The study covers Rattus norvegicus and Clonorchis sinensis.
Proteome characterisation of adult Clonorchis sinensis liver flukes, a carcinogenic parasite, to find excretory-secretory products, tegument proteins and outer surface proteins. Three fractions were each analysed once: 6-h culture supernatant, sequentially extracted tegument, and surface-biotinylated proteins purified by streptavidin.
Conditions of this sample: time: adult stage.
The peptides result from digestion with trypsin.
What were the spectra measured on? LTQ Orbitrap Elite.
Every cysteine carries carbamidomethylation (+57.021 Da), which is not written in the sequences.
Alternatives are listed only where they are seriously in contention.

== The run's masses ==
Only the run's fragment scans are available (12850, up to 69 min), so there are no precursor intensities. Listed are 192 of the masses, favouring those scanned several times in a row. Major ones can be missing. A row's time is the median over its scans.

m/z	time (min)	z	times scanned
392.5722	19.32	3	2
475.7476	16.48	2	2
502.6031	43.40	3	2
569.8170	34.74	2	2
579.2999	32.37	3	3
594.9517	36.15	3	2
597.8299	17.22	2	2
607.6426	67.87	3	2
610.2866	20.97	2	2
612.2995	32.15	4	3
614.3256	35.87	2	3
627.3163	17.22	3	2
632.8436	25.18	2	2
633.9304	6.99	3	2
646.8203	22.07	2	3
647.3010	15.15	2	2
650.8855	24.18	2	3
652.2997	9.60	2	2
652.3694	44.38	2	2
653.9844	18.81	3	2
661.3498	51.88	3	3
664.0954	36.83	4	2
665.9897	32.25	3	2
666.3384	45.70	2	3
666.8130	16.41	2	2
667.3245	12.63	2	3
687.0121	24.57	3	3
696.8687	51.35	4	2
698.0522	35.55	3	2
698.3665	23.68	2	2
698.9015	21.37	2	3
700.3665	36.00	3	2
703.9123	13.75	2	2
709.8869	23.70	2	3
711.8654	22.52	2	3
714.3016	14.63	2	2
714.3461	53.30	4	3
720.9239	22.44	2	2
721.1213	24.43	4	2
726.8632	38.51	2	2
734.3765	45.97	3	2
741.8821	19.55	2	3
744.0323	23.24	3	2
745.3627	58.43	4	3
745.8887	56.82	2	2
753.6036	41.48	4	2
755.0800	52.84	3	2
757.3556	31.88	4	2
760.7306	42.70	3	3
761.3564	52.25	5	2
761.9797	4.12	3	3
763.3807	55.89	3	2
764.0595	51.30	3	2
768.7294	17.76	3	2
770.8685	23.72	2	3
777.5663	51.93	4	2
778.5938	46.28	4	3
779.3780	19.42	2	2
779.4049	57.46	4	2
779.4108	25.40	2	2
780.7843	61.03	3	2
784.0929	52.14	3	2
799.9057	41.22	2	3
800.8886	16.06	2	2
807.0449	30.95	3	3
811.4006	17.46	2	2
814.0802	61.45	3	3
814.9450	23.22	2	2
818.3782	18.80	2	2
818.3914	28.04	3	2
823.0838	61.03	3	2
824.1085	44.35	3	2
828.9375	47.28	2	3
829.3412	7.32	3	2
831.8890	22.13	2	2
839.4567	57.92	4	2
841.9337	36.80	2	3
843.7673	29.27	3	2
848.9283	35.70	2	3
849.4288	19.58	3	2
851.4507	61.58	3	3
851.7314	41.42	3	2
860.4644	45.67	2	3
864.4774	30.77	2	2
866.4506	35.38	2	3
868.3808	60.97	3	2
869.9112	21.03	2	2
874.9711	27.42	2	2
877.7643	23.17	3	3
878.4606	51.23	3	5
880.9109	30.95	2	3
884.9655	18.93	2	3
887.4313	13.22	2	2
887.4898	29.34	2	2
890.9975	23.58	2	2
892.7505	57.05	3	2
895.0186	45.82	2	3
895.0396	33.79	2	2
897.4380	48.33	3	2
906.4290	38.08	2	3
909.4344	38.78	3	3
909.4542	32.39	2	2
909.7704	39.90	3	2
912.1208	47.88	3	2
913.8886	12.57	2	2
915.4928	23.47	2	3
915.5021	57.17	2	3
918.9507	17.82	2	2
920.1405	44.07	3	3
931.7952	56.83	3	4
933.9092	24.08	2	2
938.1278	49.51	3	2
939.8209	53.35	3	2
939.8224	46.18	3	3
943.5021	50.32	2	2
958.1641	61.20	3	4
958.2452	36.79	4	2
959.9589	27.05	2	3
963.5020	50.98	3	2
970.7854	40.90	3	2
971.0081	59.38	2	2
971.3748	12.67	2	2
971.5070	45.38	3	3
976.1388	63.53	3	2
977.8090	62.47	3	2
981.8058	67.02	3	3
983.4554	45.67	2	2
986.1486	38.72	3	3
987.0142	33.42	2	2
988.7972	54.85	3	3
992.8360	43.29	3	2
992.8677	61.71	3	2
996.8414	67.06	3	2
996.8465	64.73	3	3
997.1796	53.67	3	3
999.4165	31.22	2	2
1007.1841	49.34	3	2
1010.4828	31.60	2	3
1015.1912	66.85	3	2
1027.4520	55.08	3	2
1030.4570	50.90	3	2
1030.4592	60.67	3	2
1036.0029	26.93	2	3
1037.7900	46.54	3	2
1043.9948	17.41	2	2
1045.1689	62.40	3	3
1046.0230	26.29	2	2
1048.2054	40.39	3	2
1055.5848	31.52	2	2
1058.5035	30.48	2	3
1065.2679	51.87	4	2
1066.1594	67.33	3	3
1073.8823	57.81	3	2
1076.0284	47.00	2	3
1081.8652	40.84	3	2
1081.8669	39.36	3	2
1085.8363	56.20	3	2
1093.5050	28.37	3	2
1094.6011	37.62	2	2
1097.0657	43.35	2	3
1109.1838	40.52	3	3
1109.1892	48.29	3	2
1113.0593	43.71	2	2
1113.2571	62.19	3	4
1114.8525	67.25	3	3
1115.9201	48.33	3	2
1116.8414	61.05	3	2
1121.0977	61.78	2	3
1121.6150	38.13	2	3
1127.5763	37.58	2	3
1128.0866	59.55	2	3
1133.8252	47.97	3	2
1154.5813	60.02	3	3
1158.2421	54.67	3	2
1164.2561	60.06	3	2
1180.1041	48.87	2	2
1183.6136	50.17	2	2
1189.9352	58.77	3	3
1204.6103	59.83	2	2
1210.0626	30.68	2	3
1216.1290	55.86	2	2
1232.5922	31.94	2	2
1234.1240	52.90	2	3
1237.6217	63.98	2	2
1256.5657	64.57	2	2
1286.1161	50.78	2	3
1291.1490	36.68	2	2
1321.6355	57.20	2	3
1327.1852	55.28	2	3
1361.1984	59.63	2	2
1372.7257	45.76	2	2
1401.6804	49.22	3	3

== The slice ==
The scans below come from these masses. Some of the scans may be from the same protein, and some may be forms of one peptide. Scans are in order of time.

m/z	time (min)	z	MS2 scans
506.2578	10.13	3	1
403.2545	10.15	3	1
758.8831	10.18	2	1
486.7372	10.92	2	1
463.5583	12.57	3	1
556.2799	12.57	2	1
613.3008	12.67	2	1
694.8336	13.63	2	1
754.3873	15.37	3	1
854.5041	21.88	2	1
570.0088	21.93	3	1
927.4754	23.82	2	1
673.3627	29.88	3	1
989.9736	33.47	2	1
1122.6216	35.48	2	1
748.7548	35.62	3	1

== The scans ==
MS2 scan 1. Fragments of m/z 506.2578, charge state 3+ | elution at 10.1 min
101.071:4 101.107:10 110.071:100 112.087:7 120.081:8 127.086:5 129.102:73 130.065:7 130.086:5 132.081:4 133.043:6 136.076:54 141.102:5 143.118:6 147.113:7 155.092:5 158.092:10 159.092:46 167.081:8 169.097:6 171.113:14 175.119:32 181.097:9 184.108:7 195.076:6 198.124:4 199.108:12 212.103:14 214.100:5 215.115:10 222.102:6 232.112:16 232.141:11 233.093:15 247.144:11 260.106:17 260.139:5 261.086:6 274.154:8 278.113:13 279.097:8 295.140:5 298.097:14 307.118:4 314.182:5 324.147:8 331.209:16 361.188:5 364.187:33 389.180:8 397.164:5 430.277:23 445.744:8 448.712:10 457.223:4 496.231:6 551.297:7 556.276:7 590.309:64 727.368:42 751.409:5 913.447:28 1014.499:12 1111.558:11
Possible sequences:
#1 KYNPTWHCVVGR | confident, 99%
Protein: Dynein light chain 1, cytoplasmic (CSKR_110055, A0A8T1MYN1)
Annotation:
101.071 4 unassigned
101.107 10 a1
110.071 100 imm H
112.087 7 imm R-NH3
120.081 8 unassigned
127.086 5 unassigned
129.102 73 unassigned
130.065 7 unassigned
130.086 5 unassigned
132.081 4 unassigned
133.043 6 imm C(cam)
136.076 54 imm Y
141.102 5 unassigned
143.118 6 unassigned
147.113 7 unassigned
155.092 5 unassigned
158.092 10 y1-NH3
159.092 46 imm W
167.081 8 unassigned
169.097 6 unassigned
171.113 14 internal PT-CO
175.119 32 y1
181.097 9 internal PT-H2O
184.108 7 internal NP-CO
195.076 6 unassigned
198.124 4 unassigned
199.108 12 internal PT
212.103 14 internal NP
214.100 5 unassigned
215.115 10 y2-NH3
222.102 6 unassigned
232.112 16 internal CV-CO
232.141 11 y2
233.093 15 unassigned
247.144 11 unassigned
260.106 17 internal CV
260.139 5 unassigned
261.086 6 unassigned
274.154 8 b2-H2O
278.113 13 internal YN
279.097 8 unassigned
295.140 5 unassigned
298.097 14 internal HC
307.118 4 unassigned
314.182 5 y3-NH3
324.147 8 internal WH
331.209 16 y3
361.188 5 unassigned
364.187 33 y6²⁺
389.180 8 b3-NH3
397.164 5 internal HCV
430.277 23 y4
445.744 8 unassigned
448.712 10 y7-NH3²⁺
457.223 4 y7²⁺
496.231 6 internal HCVV
551.297 7 unassigned
556.276 7 y9²⁺
590.309 64 y5
727.368 42 y6
751.409 5 unassigned
913.447 28 y7
1014.499 12 y8
1111.558 11 y9

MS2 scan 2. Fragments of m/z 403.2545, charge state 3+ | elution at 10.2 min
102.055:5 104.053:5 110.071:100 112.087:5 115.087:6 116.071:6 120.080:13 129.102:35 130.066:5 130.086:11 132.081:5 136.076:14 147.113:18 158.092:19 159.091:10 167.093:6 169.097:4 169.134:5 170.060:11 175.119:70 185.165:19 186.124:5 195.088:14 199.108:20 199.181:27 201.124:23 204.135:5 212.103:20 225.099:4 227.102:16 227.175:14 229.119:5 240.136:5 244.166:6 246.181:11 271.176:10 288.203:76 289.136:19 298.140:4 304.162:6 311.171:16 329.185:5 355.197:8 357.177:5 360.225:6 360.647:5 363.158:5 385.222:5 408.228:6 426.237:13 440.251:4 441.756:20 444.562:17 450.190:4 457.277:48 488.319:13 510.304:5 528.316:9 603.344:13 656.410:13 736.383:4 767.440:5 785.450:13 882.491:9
Possible sequences:
#1 ILVPEKAPNVK | confident, 99%
Protein: Dihydrolipoamide acetyltransferase component of pyruvate dehydrogenase complex (CSKR_109947, A0A8T1M3B2)
Annotation:
102.055 5 imm E
104.053 5 unassigned
110.071 100 unassigned
112.087 5 unassigned
115.087 6 unassigned
116.071 6 unassigned
120.080 13 unassigned
129.102 35 y1-H2O
130.066 5 unassigned
130.086 11 y1-NH3
132.081 5 unassigned
136.076 14 unassigned
147.113 18 y1
158.092 19 unassigned
159.091 10 unassigned
167.093 6 unassigned
169.097 4 unassigned
169.134 5 unassigned
170.060 11 unassigned
175.119 70 unassigned
185.165 19 unassigned
186.124 5 unassigned
195.088 14 unassigned
199.108 20 unassigned
199.181 27 a2
201.124 23 unassigned
204.135 5 unassigned
212.103 20 unassigned
225.099 4 unassigned
227.102 16 unassigned
227.175 14 b2
229.119 5 unassigned
240.136 5 unassigned
244.166 6 unassigned
246.181 11 y2
271.176 10 unassigned
288.203 76 unassigned
289.136 19 unassigned
298.140 4 unassigned
304.162 6 unassigned
311.171 16 internal PNV
329.185 5 unassigned
355.197 8 internal PEK
357.177 5 unassigned
360.225 6 y3
360.647 5 unassigned
363.158 5 unassigned
385.222 5 unassigned
408.228 6 unassigned
426.237 13 internal PEKA
440.251 4 y4-NH3
441.756 20 y8²⁺
444.562 17 unassigned
450.190 4 unassigned
457.277 48 y4
488.319 13 unassigned
510.304 5 unassigned
528.316 9 y5
603.344 13 unassigned
656.410 13 y6
736.383 4 unassigned
767.440 5 y7-H2O
785.450 13 y7
882.491 9 unassigned

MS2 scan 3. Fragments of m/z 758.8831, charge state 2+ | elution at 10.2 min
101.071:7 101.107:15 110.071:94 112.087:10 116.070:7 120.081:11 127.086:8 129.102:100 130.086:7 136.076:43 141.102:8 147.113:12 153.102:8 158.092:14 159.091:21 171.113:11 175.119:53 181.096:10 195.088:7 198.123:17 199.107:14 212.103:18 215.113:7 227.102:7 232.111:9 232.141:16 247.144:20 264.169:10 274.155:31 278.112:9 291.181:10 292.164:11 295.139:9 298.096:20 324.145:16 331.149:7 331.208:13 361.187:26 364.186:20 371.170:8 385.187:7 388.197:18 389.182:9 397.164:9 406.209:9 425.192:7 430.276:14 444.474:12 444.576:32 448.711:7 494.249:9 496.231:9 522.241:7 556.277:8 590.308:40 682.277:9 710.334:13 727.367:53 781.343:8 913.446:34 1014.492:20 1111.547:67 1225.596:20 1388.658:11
The same neutral mass as scan 1, at another charge and at about the same time. Recurring here: scan 1's y4, y5, y6, y6²⁺, y7, y8, y9 and y9²⁺.
Possible sequences:
#1 KYNPTWHCVVGR | confident, 99%
Protein: Dynein light chain 1, cytoplasmic (CSKR_110055, A0A8T1MYN1)
Annotation:
101.071 7 unassigned
101.107 15 a1
110.071 94 imm H
112.087 10 imm R-NH3
116.070 7 unassigned
120.081 11 unassigned
127.086 8 unassigned
129.102 100 unassigned
130.086 7 unassigned
136.076 43 imm Y
141.102 8 unassigned
147.113 12 unassigned
153.102 8 unassigned
158.092 14 y1-NH3
159.091 21 imm W
171.113 11 internal PT-CO
175.119 53 y1
181.096 10 internal PT-H2O
195.088 7 unassigned
198.123 17 unassigned
199.107 14 internal PT
212.103 18 internal NP
215.113 7 y2-NH3
227.102 7 unassigned
232.111 9 unassigned
232.141 16 y2
247.144 20 unassigned
264.169 10 a2
274.155 31 b2-H2O
278.112 9 internal YN
291.181 10 unassigned
292.164 11 b2
295.139 9 unassigned
298.096 20 internal HC
324.145 16 internal WH
331.149 7 unassigned
331.208 13 y3
361.187 26 unassigned
364.186 20 y6²⁺
371.170 8 unassigned
385.187 7 internal PTW
388.197 18 b3-H2O
389.182 9 b3-NH3
397.164 9 internal HCV
406.209 9 b3
425.192 7 internal TWH
430.276 14 y4
444.474 12 unassigned
444.576 32 unassigned
448.711 7 y7-NH3²⁺
494.249 9 unassigned
496.231 9 internal HCVV
522.241 7 unassigned
556.277 8 y9²⁺
590.308 40 y5
682.277 9 internal PTWHC
710.334 13 y6-NH3
727.367 53 y6
781.343 8 internal PTWHCV
913.446 34 y7
1014.492 20 y8
1111.547 67 y9
1225.596 20 y10
1388.658 11 y11

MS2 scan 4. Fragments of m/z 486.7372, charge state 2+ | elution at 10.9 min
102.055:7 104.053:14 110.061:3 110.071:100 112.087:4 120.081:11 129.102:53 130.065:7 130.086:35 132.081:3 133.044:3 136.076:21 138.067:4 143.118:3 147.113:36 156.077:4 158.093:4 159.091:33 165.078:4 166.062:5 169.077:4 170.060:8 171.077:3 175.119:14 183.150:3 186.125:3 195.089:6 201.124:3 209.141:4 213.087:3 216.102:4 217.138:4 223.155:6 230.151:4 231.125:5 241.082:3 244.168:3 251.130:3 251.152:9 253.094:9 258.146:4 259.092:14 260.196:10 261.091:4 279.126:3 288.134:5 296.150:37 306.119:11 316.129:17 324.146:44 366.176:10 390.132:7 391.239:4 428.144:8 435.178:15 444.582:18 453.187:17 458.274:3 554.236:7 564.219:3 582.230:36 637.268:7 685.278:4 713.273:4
Possible sequences:
#1 HWEEMIK | tentative, 50%
#2 HWEEMLK | tentative, 50%
Mass alone cannot separate the I and L versions.
Protein: Synaptotagmin-2 (CLF_102038, H2KPI2)
Annotation (best match):
102.055 7 imm E
104.053 14 imm M
110.061 3 unassigned
110.071 100 imm H
112.087 4 unassigned
120.081 11 unassigned
129.102 53 y1-H2O
130.065 7 unassigned
130.086 35 y1-NH3
132.081 3 unassigned
133.044 3 unassigned
136.076 21 unassigned
138.067 4 unassigned
143.118 3 unassigned
147.113 36 y1
156.077 4 unassigned
158.093 4 unassigned
159.091 33 imm W
165.078 4 unassigned
166.062 5 unassigned
169.077 4 unassigned
170.060 8 unassigned
171.077 3 unassigned
175.119 14 unassigned
183.150 3 unassigned
186.125 3 unassigned
195.089 6 unassigned
201.124 3 unassigned
209.141 4 unassigned
213.087 3 unassigned
216.102 4 unassigned
217.138 4 unassigned
223.155 6 unassigned
230.151 4 unassigned
231.125 5 unassigned
241.082 3 internal EE-H2O
244.168 3 unassigned
251.130 3 unassigned
251.152 9 unassigned
253.094 9 unassigned
258.146 4 unassigned
259.092 14 internal EE
260.196 10 y2
261.091 4 internal EM
279.126 3 unassigned
288.134 5 internal WE-CO
296.150 37 a2
306.119 11 unassigned
316.129 17 internal WE
324.146 44 b2
366.176 10 unassigned
390.132 7 internal EEM
391.239 4 y3
428.144 8 unassigned
435.178 15 b3-H2O
444.582 18 unassigned
453.187 17 b3
458.274 3 unassigned
554.236 7 a4
564.219 3 b4-H2O
582.230 36 b4
637.268 7 unassigned
685.278 4 a5
713.273 4 b5

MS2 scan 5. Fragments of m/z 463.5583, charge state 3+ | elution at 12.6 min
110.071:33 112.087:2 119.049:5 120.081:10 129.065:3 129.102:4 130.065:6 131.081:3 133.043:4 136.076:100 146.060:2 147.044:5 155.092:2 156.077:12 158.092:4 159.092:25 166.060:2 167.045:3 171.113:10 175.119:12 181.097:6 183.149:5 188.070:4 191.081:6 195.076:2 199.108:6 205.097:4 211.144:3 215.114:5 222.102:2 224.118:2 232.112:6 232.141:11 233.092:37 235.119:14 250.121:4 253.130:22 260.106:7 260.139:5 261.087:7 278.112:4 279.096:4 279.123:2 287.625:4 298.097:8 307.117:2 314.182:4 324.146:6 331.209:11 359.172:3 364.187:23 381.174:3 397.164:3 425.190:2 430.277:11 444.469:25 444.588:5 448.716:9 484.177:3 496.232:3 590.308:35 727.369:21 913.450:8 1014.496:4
Against scan 1, this peptide measures about 128.10 Da lighter. Recurring here: that scan's y2, y3, y4, y5, y6, y6²⁺, y7 and y8.
Possible sequences:
#1 YNPTWHCVVGR | confident, 99%
Protein: Dynein light chain 1, cytoplasmic (CSKR_110055, A0A8T1MYN1)
Annotation:
110.071 33 imm H
112.087 2 imm R-NH3
119.049 5 unassigned
120.081 10 unassigned
129.065 3 unassigned
129.102 4 unassigned
130.065 6 unassigned
131.081 3 unassigned
133.043 4 imm C(cam)
136.076 100 imm Y
146.060 2 unassigned
147.044 5 unassigned
155.092 2 unassigned
156.077 12 unassigned
158.092 4 y1-NH3
159.092 25 imm W
166.060 2 unassigned
167.045 3 unassigned
171.113 10 internal PT-CO
175.119 12 y1
181.097 6 internal PT-H2O
183.149 5 unassigned
188.070 4 unassigned
191.081 6 unassigned
195.076 2 unassigned
199.108 6 internal PT
205.097 4 unassigned
211.144 3 unassigned
215.114 5 y2-NH3
222.102 2 unassigned
224.118 2 unassigned
232.112 6 unassigned
232.141 11 y2
233.092 37 unassigned
235.119 14 unassigned
250.121 4 a2
253.130 22 unassigned
260.106 7 b2-H2O
260.139 5 unassigned
261.087 7 b2-NH3
278.112 4 b2
279.096 4 unassigned
279.123 2 unassigned
287.625 4 unassigned
298.097 8 internal HC
307.117 2 unassigned
314.182 4 y3-NH3
324.146 6 internal WH
331.209 11 y3
359.172 3 internal CVV
364.187 23 y6²⁺
381.174 3 unassigned
397.164 3 internal HCV
425.190 2 internal TWH
430.277 11 y4
444.469 25 unassigned
444.588 5 unassigned
448.716 9 y7-NH3²⁺
484.177 3 internal WHC
496.232 3 internal HCVV
590.308 35 y5
727.369 21 y6
913.450 8 y7
1014.496 4 y8

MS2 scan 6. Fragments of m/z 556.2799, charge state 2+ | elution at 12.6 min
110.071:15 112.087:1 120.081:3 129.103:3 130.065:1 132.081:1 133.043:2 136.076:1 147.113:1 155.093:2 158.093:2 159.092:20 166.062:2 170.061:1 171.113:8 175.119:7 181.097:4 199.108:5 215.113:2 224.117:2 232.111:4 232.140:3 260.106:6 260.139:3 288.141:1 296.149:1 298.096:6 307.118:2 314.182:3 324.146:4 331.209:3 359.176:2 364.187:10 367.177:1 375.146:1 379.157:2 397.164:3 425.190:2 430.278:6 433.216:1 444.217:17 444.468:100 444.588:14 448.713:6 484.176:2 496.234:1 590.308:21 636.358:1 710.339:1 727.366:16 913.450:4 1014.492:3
Compared with scan 5, this peptide measures about 277.11 Da lighter. Recurring here: that scan's y2, y3, y4, y5, y6, y6²⁺, y7 and y8.
Possible sequences:
#1 PTWHCVVGR | confident, 99%
Protein: Dynein light chain 1, cytoplasmic (CSKR_110055, A0A8T1MYN1)
Annotation:
110.071 15 imm H
112.087 1 imm R-NH3
120.081 3 unassigned
129.103 3 unassigned
130.065 1 unassigned
132.081 1 unassigned
133.043 2 imm C(cam)
136.076 1 unassigned
147.113 1 unassigned
155.093 2 unassigned
158.093 2 y1-NH3
159.092 20 imm W
166.062 2 unassigned
170.061 1 unassigned
171.113 8 a2
175.119 7 y1
181.097 4 b2-H2O
199.108 5 b2
215.113 2 y2-NH3
224.117 2 unassigned
232.111 4 internal CV-CO
232.140 3 y2
260.106 6 internal CV
260.139 3 unassigned
288.141 1 unassigned
296.149 1 internal WH-CO
298.096 6 internal HC
307.118 2 unassigned
314.182 3 y3-NH3
324.146 4 internal WH
331.209 3 y3
359.176 2 internal CVV
364.187 10 y6²⁺
367.177 1 b3-H2O
375.146 1 unassigned
379.157 2 unassigned
397.164 3 internal HCV
425.190 2 internal TWH
430.278 6 y4
433.216 1 unassigned
444.217 17 unassigned
444.468 100 unassigned
444.588 14 unassigned
448.713 6 y7-NH3²⁺
484.176 2 internal WHC
496.234 1 internal HCVV
590.308 21 y5
636.358 1 unassigned
710.339 1 y6-NH3
727.366 16 y6
913.450 4 y7
1014.492 3 y8

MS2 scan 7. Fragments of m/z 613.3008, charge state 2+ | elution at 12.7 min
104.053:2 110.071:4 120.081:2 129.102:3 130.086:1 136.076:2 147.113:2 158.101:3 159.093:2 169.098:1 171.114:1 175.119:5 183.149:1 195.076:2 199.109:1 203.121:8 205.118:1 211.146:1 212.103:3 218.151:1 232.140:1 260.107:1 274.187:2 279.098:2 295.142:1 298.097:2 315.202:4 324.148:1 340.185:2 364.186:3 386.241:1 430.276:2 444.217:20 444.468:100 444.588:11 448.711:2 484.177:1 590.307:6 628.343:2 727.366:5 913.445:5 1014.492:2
Compared with scan 6, this peptide measures about 114.04 Da heavier. The peaks in common include scan 6's y1, y2, y4, y5, y6, y6²⁺, y7 and y8.
Possible sequences:
#1 NPTWHCVVGR | confident, 99%
Protein: Dynein light chain 1, cytoplasmic (CSKR_110055, A0A8T1MYN1)
Annotation:
104.053 2 unassigned
110.071 4 imm H
120.081 2 unassigned
129.102 3 unassigned
130.086 1 unassigned
136.076 2 unassigned
147.113 2 unassigned
158.101 3 unassigned
159.093 2 imm W
169.098 1 unassigned
171.114 1 unassigned
175.119 5 y1
183.149 1 unassigned
195.076 2 b2-NH3
199.109 1 unassigned
203.121 8 unassigned
205.118 1 unassigned
211.146 1 unassigned
212.103 3 b2
218.151 1 unassigned
232.140 1 y2
260.107 1 unassigned
274.187 2 unassigned
279.098 2 unassigned
295.142 1 b3-H2O
298.097 2 unassigned
315.202 4 unassigned
324.148 1 unassigned
340.185 2 unassigned
364.186 3 y6²⁺
386.241 1 unassigned
430.276 2 y4
444.217 20 unassigned
444.468 100 unassigned
444.588 11 unassigned
448.711 2 y7-NH3²⁺
484.177 1 unassigned
590.307 6 y5
628.343 2 unassigned
727.366 5 y6
913.445 5 y7
1014.492 2 y8

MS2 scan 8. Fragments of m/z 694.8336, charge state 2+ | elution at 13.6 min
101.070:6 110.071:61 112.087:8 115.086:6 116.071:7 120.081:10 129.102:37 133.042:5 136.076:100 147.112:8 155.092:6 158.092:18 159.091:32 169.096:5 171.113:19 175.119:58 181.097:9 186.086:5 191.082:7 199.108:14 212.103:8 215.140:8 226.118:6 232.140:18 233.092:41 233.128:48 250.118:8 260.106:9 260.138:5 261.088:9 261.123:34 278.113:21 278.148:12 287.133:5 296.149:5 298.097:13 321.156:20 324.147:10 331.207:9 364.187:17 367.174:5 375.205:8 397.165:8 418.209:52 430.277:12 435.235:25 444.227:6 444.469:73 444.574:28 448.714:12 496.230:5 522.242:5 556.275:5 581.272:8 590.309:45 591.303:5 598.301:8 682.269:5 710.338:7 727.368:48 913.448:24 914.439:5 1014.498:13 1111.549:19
The same neutral mass as scan 5, at another charge. The peaks in common include scan 5's y2, y3, y4, y5, y6, y6²⁺, y7 and y8.
Possible sequences:
#1 YNPTWHCVVGR | confident, 99%
Protein: Dynein light chain 1, cytoplasmic (CSKR_110055, A0A8T1MYN1)
Annotation:
101.070 6 unassigned
110.071 61 imm H
112.087 8 imm R-NH3
115.086 6 unassigned
116.071 7 unassigned
120.081 10 unassigned
129.102 37 unassigned
133.042 5 imm C(cam)
136.076 100 imm Y
147.112 8 unassigned
155.092 6 unassigned
158.092 18 y1-NH3
159.091 32 imm W
169.096 5 unassigned
171.113 19 internal PT-CO
175.119 58 y1
181.097 9 internal PT-H2O
186.086 5 unassigned
191.082 7 unassigned
199.108 14 internal PT
212.103 8 internal NP
215.140 8 unassigned
226.118 6 unassigned
232.140 18 y2
233.092 41 unassigned
233.128 48 unassigned
250.118 8 a2
260.106 9 b2-H2O
260.138 5 unassigned
261.088 9 b2-NH3
261.123 34 unassigned
278.113 21 b2
278.148 12 unassigned
287.133 5 unassigned
296.149 5 internal WH-CO
298.097 13 internal HC
321.156 20 unassigned
324.147 10 internal WH
331.207 9 y3
364.187 17 y6²⁺
367.174 5 unassigned
375.205 8 unassigned
397.165 8 internal HCV
418.209 52 unassigned
430.277 12 y4
435.235 25 unassigned
444.227 6 unassigned
444.469 73 unassigned
444.574 28 unassigned
448.714 12 y7-NH3²⁺
496.230 5 unassigned
522.242 5 internal PTWH
556.275 5 y9²⁺
581.272 8 unassigned
590.309 45 y5
591.303 5 unassigned
598.301 8 unassigned
682.269 5 unassigned
710.338 7 y6-NH3
727.368 48 y6
913.448 24 y7
914.439 5 unassigned
1014.498 13 y8
1111.549 19 y9

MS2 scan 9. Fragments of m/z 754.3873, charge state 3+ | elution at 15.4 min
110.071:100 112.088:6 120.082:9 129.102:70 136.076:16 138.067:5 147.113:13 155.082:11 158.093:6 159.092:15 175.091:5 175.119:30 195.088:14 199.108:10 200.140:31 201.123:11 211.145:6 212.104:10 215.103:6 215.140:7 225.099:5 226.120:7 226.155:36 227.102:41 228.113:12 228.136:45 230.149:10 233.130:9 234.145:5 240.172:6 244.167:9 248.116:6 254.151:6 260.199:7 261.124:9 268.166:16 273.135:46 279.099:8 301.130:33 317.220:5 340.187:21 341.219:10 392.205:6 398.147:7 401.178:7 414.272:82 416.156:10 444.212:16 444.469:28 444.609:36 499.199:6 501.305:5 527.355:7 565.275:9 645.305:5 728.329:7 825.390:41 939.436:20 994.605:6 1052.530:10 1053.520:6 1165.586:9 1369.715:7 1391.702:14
Possible sequences:
#1 HYDTKPKPELINPYFNER | confident, 99%
Protein: Synaptotagmin-2 (CLF_102038, H2KPI2)
Annotation:
110.071 100 imm H
112.088 6 imm R-NH3
120.082 9 imm F
129.102 70 unassigned
136.076 16 imm Y
138.067 5 unassigned
147.113 13 unassigned
155.082 11 unassigned
158.093 6 y1-NH3
159.092 15 unassigned
175.091 5 unassigned
175.119 30 y1
195.088 14 unassigned
199.108 10 unassigned
200.140 31 unassigned
201.123 11 unassigned
211.145 6 unassigned
212.104 10 unassigned
215.103 6 unassigned
215.140 7 unassigned
225.099 5 unassigned
226.120 7 unassigned
226.155 36 unassigned
227.102 41 unassigned
228.113 12 unassigned
228.136 45 unassigned
230.149 10 unassigned
233.130 9 unassigned
234.145 5 unassigned
240.172 6 unassigned
244.167 9 unassigned
248.116 6 unassigned
254.151 6 unassigned
260.199 7 unassigned
261.124 9 unassigned
268.166 16 unassigned
273.135 46 a2
279.099 8 unassigned
301.130 33 b2
317.220 5 unassigned
340.187 21 internal PEL
341.219 10 internal LIN
392.205 6 unassigned
398.147 7 b3-H2O
401.178 7 y3-NH3
414.272 82 unassigned
416.156 10 b3
444.212 16 unassigned
444.469 28 unassigned
444.609 36 unassigned
499.199 6 b4-H2O
501.305 5 unassigned
527.355 7 unassigned
565.275 9 y4
645.305 5 b5
728.329 7 y5
825.390 41 y6
939.436 20 y7
994.605 6 unassigned
1052.530 10 y8
1053.520 6 y17-H2O²⁺
1165.586 9 y9
1369.715 7 unassigned
1391.702 14 y11

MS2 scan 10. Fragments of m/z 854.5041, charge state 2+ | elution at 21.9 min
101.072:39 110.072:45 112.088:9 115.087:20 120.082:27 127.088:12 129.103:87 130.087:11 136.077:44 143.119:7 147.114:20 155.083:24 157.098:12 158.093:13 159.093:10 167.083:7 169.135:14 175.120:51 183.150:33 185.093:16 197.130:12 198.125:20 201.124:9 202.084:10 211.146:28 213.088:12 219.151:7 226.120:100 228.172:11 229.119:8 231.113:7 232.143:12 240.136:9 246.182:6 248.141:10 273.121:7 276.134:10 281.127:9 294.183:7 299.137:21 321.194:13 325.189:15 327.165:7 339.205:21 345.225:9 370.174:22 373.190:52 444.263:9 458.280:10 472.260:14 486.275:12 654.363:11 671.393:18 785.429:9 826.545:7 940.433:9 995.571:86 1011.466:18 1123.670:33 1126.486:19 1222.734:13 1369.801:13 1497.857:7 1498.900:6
Possible sequences:
#1 LPQFVKPLNPQTGLR | confident, 99%
Protein: Titin (CSKR_103639, A0A8T1LZM1)
Annotation:
101.072 39 imm Q
110.072 45 unassigned
112.088 9 imm R-NH3
115.087 20 unassigned
120.082 27 imm F
127.088 12 unassigned
129.103 87 unassigned
130.087 11 unassigned
136.077 44 unassigned
143.119 7 unassigned
147.114 20 unassigned
155.083 24 unassigned
157.098 12 unassigned
158.093 13 y1-NH3
159.093 10 unassigned
167.083 7 unassigned
169.135 14 unassigned
175.120 51 y1
183.150 33 a2
185.093 16 unassigned
197.130 12 unassigned
198.125 20 unassigned
201.124 9 unassigned
202.084 10 unassigned
211.146 28 b2
213.088 12 unassigned
219.151 7 unassigned
226.120 100 unassigned
228.172 11 unassigned
229.119 8 unassigned
231.113 7 unassigned
232.143 12 unassigned
240.136 9 unassigned
246.182 6 unassigned
248.141 10 unassigned
273.121 7 unassigned
276.134 10 unassigned
281.127 9 unassigned
294.183 7 unassigned
299.137 21 unassigned
321.194 13 b3-H2O
325.189 15 internal PLN
327.165 7 unassigned
339.205 21 b3
345.225 9 y3
370.174 22 unassigned
373.190 52 internal PQF
444.263 9 unassigned
458.280 10 a4
472.260 14 internal PQFV
486.275 12 b4
654.363 11 y6-NH3
671.393 18 y6
785.429 9 y7
826.545 7 unassigned
940.433 9 unassigned
995.571 86 y9
1011.466 18 unassigned
1123.670 33 y10
1126.486 19 unassigned
1222.734 13 y11
1369.801 13 y12
1497.857 7 y13
1498.900 6 unassigned

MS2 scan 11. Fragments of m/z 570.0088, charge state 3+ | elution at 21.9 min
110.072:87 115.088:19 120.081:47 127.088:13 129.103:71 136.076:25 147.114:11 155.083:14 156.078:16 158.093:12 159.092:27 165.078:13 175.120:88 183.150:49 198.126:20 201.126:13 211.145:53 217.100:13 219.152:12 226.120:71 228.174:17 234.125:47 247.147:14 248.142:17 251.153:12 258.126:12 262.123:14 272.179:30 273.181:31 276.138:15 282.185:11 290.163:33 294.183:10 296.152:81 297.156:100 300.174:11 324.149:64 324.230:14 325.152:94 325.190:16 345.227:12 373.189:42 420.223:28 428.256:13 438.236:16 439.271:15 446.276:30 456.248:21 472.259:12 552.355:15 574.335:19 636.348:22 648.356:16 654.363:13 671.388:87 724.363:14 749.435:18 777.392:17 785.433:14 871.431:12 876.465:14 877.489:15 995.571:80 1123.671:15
The same neutral mass as scan 10, at another charge and at about the same time. Recurring here: scan 10's b2, y1, y3, y6, y7, y9 and y10.
Possible sequences:
#1 LPQFVKPLNPQTGLR | confident, 99%
Protein: Titin (CSKR_103639, A0A8T1LZM1)
Annotation:
110.072 87 unassigned
115.088 19 unassigned
120.081 47 imm F
127.088 13 unassigned
129.103 71 unassigned
136.076 25 unassigned
147.114 11 unassigned
155.083 14 unassigned
156.078 16 unassigned
158.093 12 y1-NH3
159.092 27 unassigned
165.078 13 unassigned
175.120 88 y1
183.150 49 a2
198.126 20 unassigned
201.126 13 unassigned
211.145 53 b2
217.100 13 unassigned
219.152 12 unassigned
226.120 71 unassigned
228.174 17 unassigned
234.125 47 unassigned
247.147 14 unassigned
248.142 17 unassigned
251.153 12 unassigned
258.126 12 unassigned
262.123 14 unassigned
272.179 30 unassigned
273.181 31 unassigned
276.138 15 unassigned
282.185 11 unassigned
290.163 33 unassigned
294.183 10 unassigned
296.152 81 unassigned
297.156 100 unassigned
300.174 11 unassigned
324.149 64 unassigned
324.230 14 unassigned
325.152 94 unassigned
325.190 16 internal PLN
345.227 12 y3
373.189 42 internal PQF
420.223 28 unassigned
428.256 13 unassigned
438.236 16 unassigned
439.271 15 unassigned
446.276 30 y4
456.248 21 unassigned
472.259 12 internal PQFV
552.355 15 unassigned
574.335 19 y5
636.348 22 unassigned
648.356 16 unassigned
654.363 13 y6-NH3
671.388 87 y6
724.363 14 unassigned
749.435 18 y13²⁺
777.392 17 unassigned
785.433 14 y7
871.431 12 unassigned
876.465 14 unassigned
877.489 15 unassigned
995.571 80 y9
1123.671 15 y10

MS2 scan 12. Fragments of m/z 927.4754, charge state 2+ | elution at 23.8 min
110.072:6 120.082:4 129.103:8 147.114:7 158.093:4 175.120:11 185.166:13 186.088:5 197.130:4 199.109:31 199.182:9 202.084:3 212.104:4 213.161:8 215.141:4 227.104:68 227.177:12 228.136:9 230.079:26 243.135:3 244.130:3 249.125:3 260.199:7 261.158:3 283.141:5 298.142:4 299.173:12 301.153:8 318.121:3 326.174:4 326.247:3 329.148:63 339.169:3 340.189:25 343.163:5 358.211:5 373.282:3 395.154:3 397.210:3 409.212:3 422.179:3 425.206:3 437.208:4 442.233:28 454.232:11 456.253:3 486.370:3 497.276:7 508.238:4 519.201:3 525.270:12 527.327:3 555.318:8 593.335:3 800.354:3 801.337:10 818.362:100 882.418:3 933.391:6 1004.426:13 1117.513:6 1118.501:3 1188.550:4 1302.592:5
Possible sequences:
#1 LVPELNAIADPANNSCR | confident, 99%
Protein: Dihydrolipoamide acetyltransferase component of pyruvate dehydrogenase complex (CSKR_109947, A0A8T1M3B2)
Annotation:
110.072 6 unassigned
120.082 4 unassigned
129.103 8 unassigned
147.114 7 unassigned
158.093 4 y1-NH3
175.120 11 y1
185.166 13 a2
186.088 5 unassigned
197.130 4 unassigned
199.109 31 unassigned
199.182 9 unassigned
202.084 3 unassigned
212.104 4 unassigned
213.161 8 b2
215.141 4 unassigned
227.104 68 unassigned
227.177 12 unassigned
228.136 9 unassigned
230.079 26 unassigned
243.135 3 unassigned
244.130 3 unassigned
249.125 3 unassigned
260.199 7 unassigned
261.158 3 unassigned
283.141 5 internal PAN
298.142 4 unassigned
299.173 12 internal LNA
301.153 8 unassigned
318.121 3 unassigned
326.174 4 internal VPE
326.247 3 unassigned
329.148 63 unassigned
339.169 3 unassigned
340.189 25 internal PEL
343.163 5 unassigned
358.211 5 unassigned
373.282 3 unassigned
395.154 3 unassigned
397.210 3 internal IADP
409.212 3 unassigned
422.179 3 unassigned
425.206 3 unassigned
437.208 4 unassigned
442.233 28 unassigned
454.232 11 internal PELN
456.253 3 unassigned
486.370 3 unassigned
497.276 7 unassigned
508.238 4 unassigned
519.201 3 y4-NH3
525.270 12 internal PELNA
527.327 3 unassigned
555.318 8 unassigned
593.335 3 unassigned
800.354 3 y7-H2O
801.337 10 y7-NH3
818.362 100 y7
882.418 3 unassigned
933.391 6 y8
1004.426 13 y9
1117.513 6 y10
1118.501 3 unassigned
1188.550 4 y11
1302.592 5 y12

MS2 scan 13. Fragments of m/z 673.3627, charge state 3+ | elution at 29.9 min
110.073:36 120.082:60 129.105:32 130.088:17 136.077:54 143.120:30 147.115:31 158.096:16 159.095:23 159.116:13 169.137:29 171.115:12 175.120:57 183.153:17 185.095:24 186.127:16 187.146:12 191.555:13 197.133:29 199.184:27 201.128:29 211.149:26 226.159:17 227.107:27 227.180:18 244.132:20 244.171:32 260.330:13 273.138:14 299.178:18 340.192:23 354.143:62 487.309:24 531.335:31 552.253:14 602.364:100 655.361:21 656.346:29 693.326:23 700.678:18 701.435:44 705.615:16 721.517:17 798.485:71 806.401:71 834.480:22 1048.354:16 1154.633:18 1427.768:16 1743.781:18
Possible sequences:
#1 SEHPELLLADDPVATAALR | fairly confident, 90%
Protein: Dihydrolipoamide acetyltransferase component of pyruvate dehydrogenase complex (CSKR_109947, A0A8T1M3B2)
Annotation:
110.073 36 imm H
120.082 60 unassigned
129.105 32 unassigned
130.088 17 unassigned
136.077 54 unassigned
143.120 30 unassigned
147.115 31 unassigned
158.096 16 unassigned
159.095 23 unassigned
159.116 13 unassigned
169.137 29 unassigned
171.115 12 unassigned
175.120 57 y1
183.153 17 unassigned
185.095 24 unassigned
186.127 16 unassigned
187.146 12 unassigned
191.555 13 unassigned
197.133 29 unassigned
199.184 27 unassigned
201.128 29 unassigned
211.149 26 unassigned
226.159 17 unassigned
227.107 27 unassigned
227.180 18 unassigned
244.132 20 internal ATA
244.171 32 unassigned
260.330 13 unassigned
273.138 14 unassigned
299.178 18 unassigned
340.192 23 unassigned
354.143 62 b3
487.309 24 unassigned
531.335 31 y5
552.253 14 unassigned
602.364 100 y6
655.361 21 unassigned
656.346 29 unassigned
693.326 23 b6
700.678 18 unassigned
701.435 44 y7
705.615 16 unassigned
721.517 17 unassigned
798.485 71 y8
806.401 71 b7
834.480 22 unassigned
1048.354 16 unassigned
1154.633 18 unassigned
1427.768 16 unassigned
1743.781 18 unassigned

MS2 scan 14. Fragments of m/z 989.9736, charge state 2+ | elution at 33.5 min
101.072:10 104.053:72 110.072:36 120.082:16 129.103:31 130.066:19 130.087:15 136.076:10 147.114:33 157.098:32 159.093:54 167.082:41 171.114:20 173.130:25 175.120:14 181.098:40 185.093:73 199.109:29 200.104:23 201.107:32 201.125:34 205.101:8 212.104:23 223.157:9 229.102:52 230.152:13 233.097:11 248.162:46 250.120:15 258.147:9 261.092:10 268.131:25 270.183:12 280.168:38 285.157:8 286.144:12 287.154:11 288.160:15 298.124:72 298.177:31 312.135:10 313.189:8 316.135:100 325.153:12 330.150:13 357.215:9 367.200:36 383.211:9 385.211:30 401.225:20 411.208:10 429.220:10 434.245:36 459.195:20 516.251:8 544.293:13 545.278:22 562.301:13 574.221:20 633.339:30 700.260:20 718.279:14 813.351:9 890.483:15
Possible sequences:
#1 MPSLSPTMEDGSIAQWTK | confident, 99%
Protein: Dihydrolipoamide acetyltransferase component of pyruvate dehydrogenase complex (CSKR_109947, A0A8T1M3B2)
Annotation:
101.072 10 imm Q
104.053 72 imm M
110.072 36 unassigned
120.082 16 unassigned
129.103 31 y1-H2O
130.066 19 unassigned
130.087 15 y1-NH3
136.076 10 unassigned
147.114 33 y1
157.098 32 internal PS-CO
159.093 54 imm W
167.082 41 internal PS-H2O
171.114 20 internal PT-CO
173.130 25 internal SL-CO
175.120 14 unassigned
181.098 40 internal PT-H2O
185.093 73 internal PS
199.109 29 internal PT
200.104 23 internal AQ
201.107 32 a2
201.125 34 internal SL
205.101 8 internal TM-CO
212.104 23 unassigned
223.157 9 unassigned
229.102 52 b2
230.152 13 y2-H2O
233.097 11 internal TM
248.162 46 y2
250.120 15 unassigned
258.147 9 internal GSI
261.092 10 internal ME
268.131 25 internal SPT-H2O
270.183 12 unassigned
280.168 38 internal PSL-H2O
285.157 8 unassigned
286.144 12 internal SPT
287.154 11 unassigned
288.160 15 internal SLS
298.124 72 b3-H2O
298.177 31 internal PSL
312.135 10 unassigned
313.189 8 internal IAQ
316.135 100 b3
325.153 12 unassigned
330.150 13 internal PTM
357.215 9 unassigned
367.200 36 unassigned
383.211 9 unassigned
385.211 30 internal PSLS
401.225 20 a4
411.208 10 b4-H2O
429.220 10 b4
434.245 36 y3
459.195 20 internal PTME
516.251 8 b5
544.293 13 y4-H2O
545.278 22 y4-NH3
562.301 13 y4
574.221 20 internal PTMED
633.339 30 y5
700.260 20 unassigned
718.279 14 unassigned
813.351 9 unassigned
890.483 15 y8

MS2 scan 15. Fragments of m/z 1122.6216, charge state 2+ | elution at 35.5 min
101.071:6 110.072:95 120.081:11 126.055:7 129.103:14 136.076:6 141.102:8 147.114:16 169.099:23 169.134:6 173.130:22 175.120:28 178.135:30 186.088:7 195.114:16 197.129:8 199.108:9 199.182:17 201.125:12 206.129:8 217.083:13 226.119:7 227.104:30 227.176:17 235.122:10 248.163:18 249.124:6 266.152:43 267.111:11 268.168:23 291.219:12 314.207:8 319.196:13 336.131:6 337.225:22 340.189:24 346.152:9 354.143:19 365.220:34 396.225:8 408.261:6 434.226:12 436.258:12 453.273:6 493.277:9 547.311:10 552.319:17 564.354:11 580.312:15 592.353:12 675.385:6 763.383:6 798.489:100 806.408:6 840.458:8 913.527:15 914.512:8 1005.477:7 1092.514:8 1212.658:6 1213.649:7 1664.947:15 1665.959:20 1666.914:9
Compared with scan 13, the neutral mass is about 226.16 Da heavier. Recurring here: that scan's y1 and y8. Moved by the same mass: that scan's b3 to 580.312 (b5 here).
Possible sequences:
#1 LLSEHPELLLADDPVATAALR | fairly confident, 90%
Protein: Dihydrolipoamide acetyltransferase component of pyruvate dehydrogenase complex (CSKR_109947, A0A8T1M3B2)
Annotation:
101.071 6 unassigned
110.072 95 imm H
120.081 11 unassigned
126.055 7 unassigned
129.103 14 unassigned
136.076 6 unassigned
141.102 8 unassigned
147.114 16 unassigned
169.099 23 unassigned
169.134 6 unassigned
173.130 22 unassigned
175.120 28 y1
178.135 30 unassigned
186.088 7 unassigned
195.114 16 unassigned
197.129 8 unassigned
199.108 9 unassigned
199.182 17 a2
201.125 12 unassigned
206.129 8 unassigned
217.083 13 unassigned
226.119 7 unassigned
227.104 30 unassigned
227.176 17 b2
235.122 10 unassigned
248.163 18 unassigned
249.124 6 unassigned
266.152 43 unassigned
267.111 11 unassigned
268.168 23 internal PVA
291.219 12 unassigned
314.207 8 b3
319.196 13 unassigned
336.131 6 internal SEH-H2O
337.225 22 unassigned
340.189 24 internal PEL
346.152 9 unassigned
354.143 19 internal SEH
365.220 34 unassigned
396.225 8 unassigned
408.261 6 unassigned
434.226 12 unassigned
436.258 12 unassigned
453.273 6 internal PELL
493.277 9 unassigned
547.311 10 unassigned
552.319 17 a5
564.354 11 unassigned
580.312 15 b5
592.353 12 unassigned
675.385 6 unassigned
763.383 6 unassigned
798.489 100 y8
806.408 6 b7
840.458 8 unassigned
913.527 15 y9
914.512 8 unassigned
1005.477 7 unassigned
1092.514 8 unassigned
1212.658 6 y12
1213.649 7 unassigned
1664.947 15 y16
1665.959 20 y16 iso1
1666.914 9 unassigned

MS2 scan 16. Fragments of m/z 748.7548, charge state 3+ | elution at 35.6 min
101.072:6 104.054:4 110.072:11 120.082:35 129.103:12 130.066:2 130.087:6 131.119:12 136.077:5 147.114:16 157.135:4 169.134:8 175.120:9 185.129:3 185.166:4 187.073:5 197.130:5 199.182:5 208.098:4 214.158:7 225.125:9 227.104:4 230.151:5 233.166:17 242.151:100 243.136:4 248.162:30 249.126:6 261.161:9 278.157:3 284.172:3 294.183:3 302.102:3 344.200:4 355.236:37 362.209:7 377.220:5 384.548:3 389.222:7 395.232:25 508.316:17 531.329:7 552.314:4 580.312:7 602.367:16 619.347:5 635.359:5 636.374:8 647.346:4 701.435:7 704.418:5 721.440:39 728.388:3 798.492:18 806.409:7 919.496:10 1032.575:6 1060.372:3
The same neutral mass as scan 15, at another charge and at about the same time. Shared peaks include that scan's b5, b7, y1 and y8.
Possible sequences:
#1 LLSEHPELLLADDPVATAALR | fairly confident, 90%
Protein: Dihydrolipoamide acetyltransferase component of pyruvate dehydrogenase complex (CSKR_109947, A0A8T1M3B2)
Annotation:
101.072 6 unassigned
104.054 4 unassigned
110.072 11 imm H
120.082 35 unassigned
129.103 12 unassigned
130.066 2 unassigned
130.087 6 unassigned
131.119 12 unassigned
136.077 5 unassigned
147.114 16 unassigned
157.135 4 unassigned
169.134 8 unassigned
175.120 9 y1
185.129 3 unassigned
185.166 4 unassigned
187.073 5 unassigned
197.130 5 unassigned
199.182 5 a2
208.098 4 unassigned
214.158 7 unassigned
225.125 9 unassigned
227.104 4 unassigned
230.151 5 unassigned
233.166 17 unassigned
242.151 100 unassigned
243.136 4 unassigned
248.162 30 unassigned
249.126 6 unassigned
261.161 9 unassigned
278.157 3 unassigned
284.172 3 unassigned
294.183 3 unassigned
302.102 3 unassigned
344.200 4 unassigned
355.236 37 unassigned
362.209 7 unassigned
377.220 5 unassigned
384.548 3 unassigned
389.222 7 unassigned
395.232 25 unassigned
508.316 17 unassigned
531.329 7 y5
552.314 4 a5
580.312 7 b5
602.367 16 y6
619.347 5 unassigned
635.359 5 unassigned
636.374 8 unassigned
647.346 4 unassigned
701.435 7 y7
704.418 5 unassigned
721.440 39 unassigned
728.388 3 unassigned
798.492 18 y8
806.409 7 b7
919.496 10 b8
1032.575 6 b9
1060.372 3 unassigned

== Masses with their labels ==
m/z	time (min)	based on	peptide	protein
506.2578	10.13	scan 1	KYNPTWHCVVGR	Dynein light chain 1, cytoplasmic (A0A8T1MYN1)
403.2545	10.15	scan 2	ILVPEKAPNVK	Dihydrolipoamide acetyltransferase component of pyruvate dehydrogenase complex (A0A8T1M3B2)
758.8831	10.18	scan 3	KYNPTWHCVVGR	Dynein light chain 1, cytoplasmic (A0A8T1MYN1)
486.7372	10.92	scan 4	HWEEMIK (I or L uncertain)	Synaptotagmin-2 (H2KPI2)
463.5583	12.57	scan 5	YNPTWHCVVGR	Dynein light chain 1, cytoplasmic (A0A8T1MYN1)
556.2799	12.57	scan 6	PTWHCVVGR	Dynein light chain 1, cytoplasmic (A0A8T1MYN1)
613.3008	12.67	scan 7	NPTWHCVVGR	Dynein light chain 1, cytoplasmic (A0A8T1MYN1)
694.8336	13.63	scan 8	YNPTWHCVVGR	Dynein light chain 1, cytoplasmic (A0A8T1MYN1)
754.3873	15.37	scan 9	HYDTKPKPELINPYFNER	Synaptotagmin-2 (H2KPI2)
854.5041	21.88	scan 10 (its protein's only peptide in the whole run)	LPQFVKPLNPQTGLR	Titin (A0A8T1LZM1) (rests on one peptide)
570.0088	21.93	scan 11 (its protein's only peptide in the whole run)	LPQFVKPLNPQTGLR	Titin (A0A8T1LZM1) (rests on one peptide)
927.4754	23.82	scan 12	LVPELNAIADPANNSCR	Dihydrolipoamide acetyltransferase component of pyruvate dehydrogenase complex (A0A8T1M3B2)
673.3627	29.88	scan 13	SEHPELLLADDPVATAALR	Dihydrolipoamide acetyltransferase component of pyruvate dehydrogenase complex (A0A8T1M3B2)
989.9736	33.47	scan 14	MPSLSPTMEDGSIAQWTK	Dihydrolipoamide acetyltransferase component of pyruvate dehydrogenase complex (A0A8T1M3B2)
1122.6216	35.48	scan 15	LLSEHPELLLADDPVATAALR	Dihydrolipoamide acetyltransferase component of pyruvate dehydrogenase complex (A0A8T1M3B2)
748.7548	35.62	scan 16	LLSEHPELLLADDPVATAALR	Dihydrolipoamide acetyltransferase component of pyruvate dehydrogenase complex (A0A8T1M3B2)

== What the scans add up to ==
- Scans 1, 3, 5, 6, 7 and 8: 4 peptides of Dynein light chain 1, cytoplasmic (CSKR_110055, A0A8T1MYN1). These scans cover residues 49-60 of its 89 residues.
- Scans 2, 12, 13, 14, 15 and 16: 5 peptides of Dihydrolipoamide acetyltransferase component of pyruvate dehydrogenase complex (CSKR_109947, A0A8T1M3B2). These scans cover residues 39-56, 91-101, 297-313 and 449-469 of its 498 residues.
- Scans 4 and 9: 2 peptides of Synaptotagmin-2 (CLF_102038, H2KPI2). These scans cover residues 291-308 and 354-360 of its 379 residues.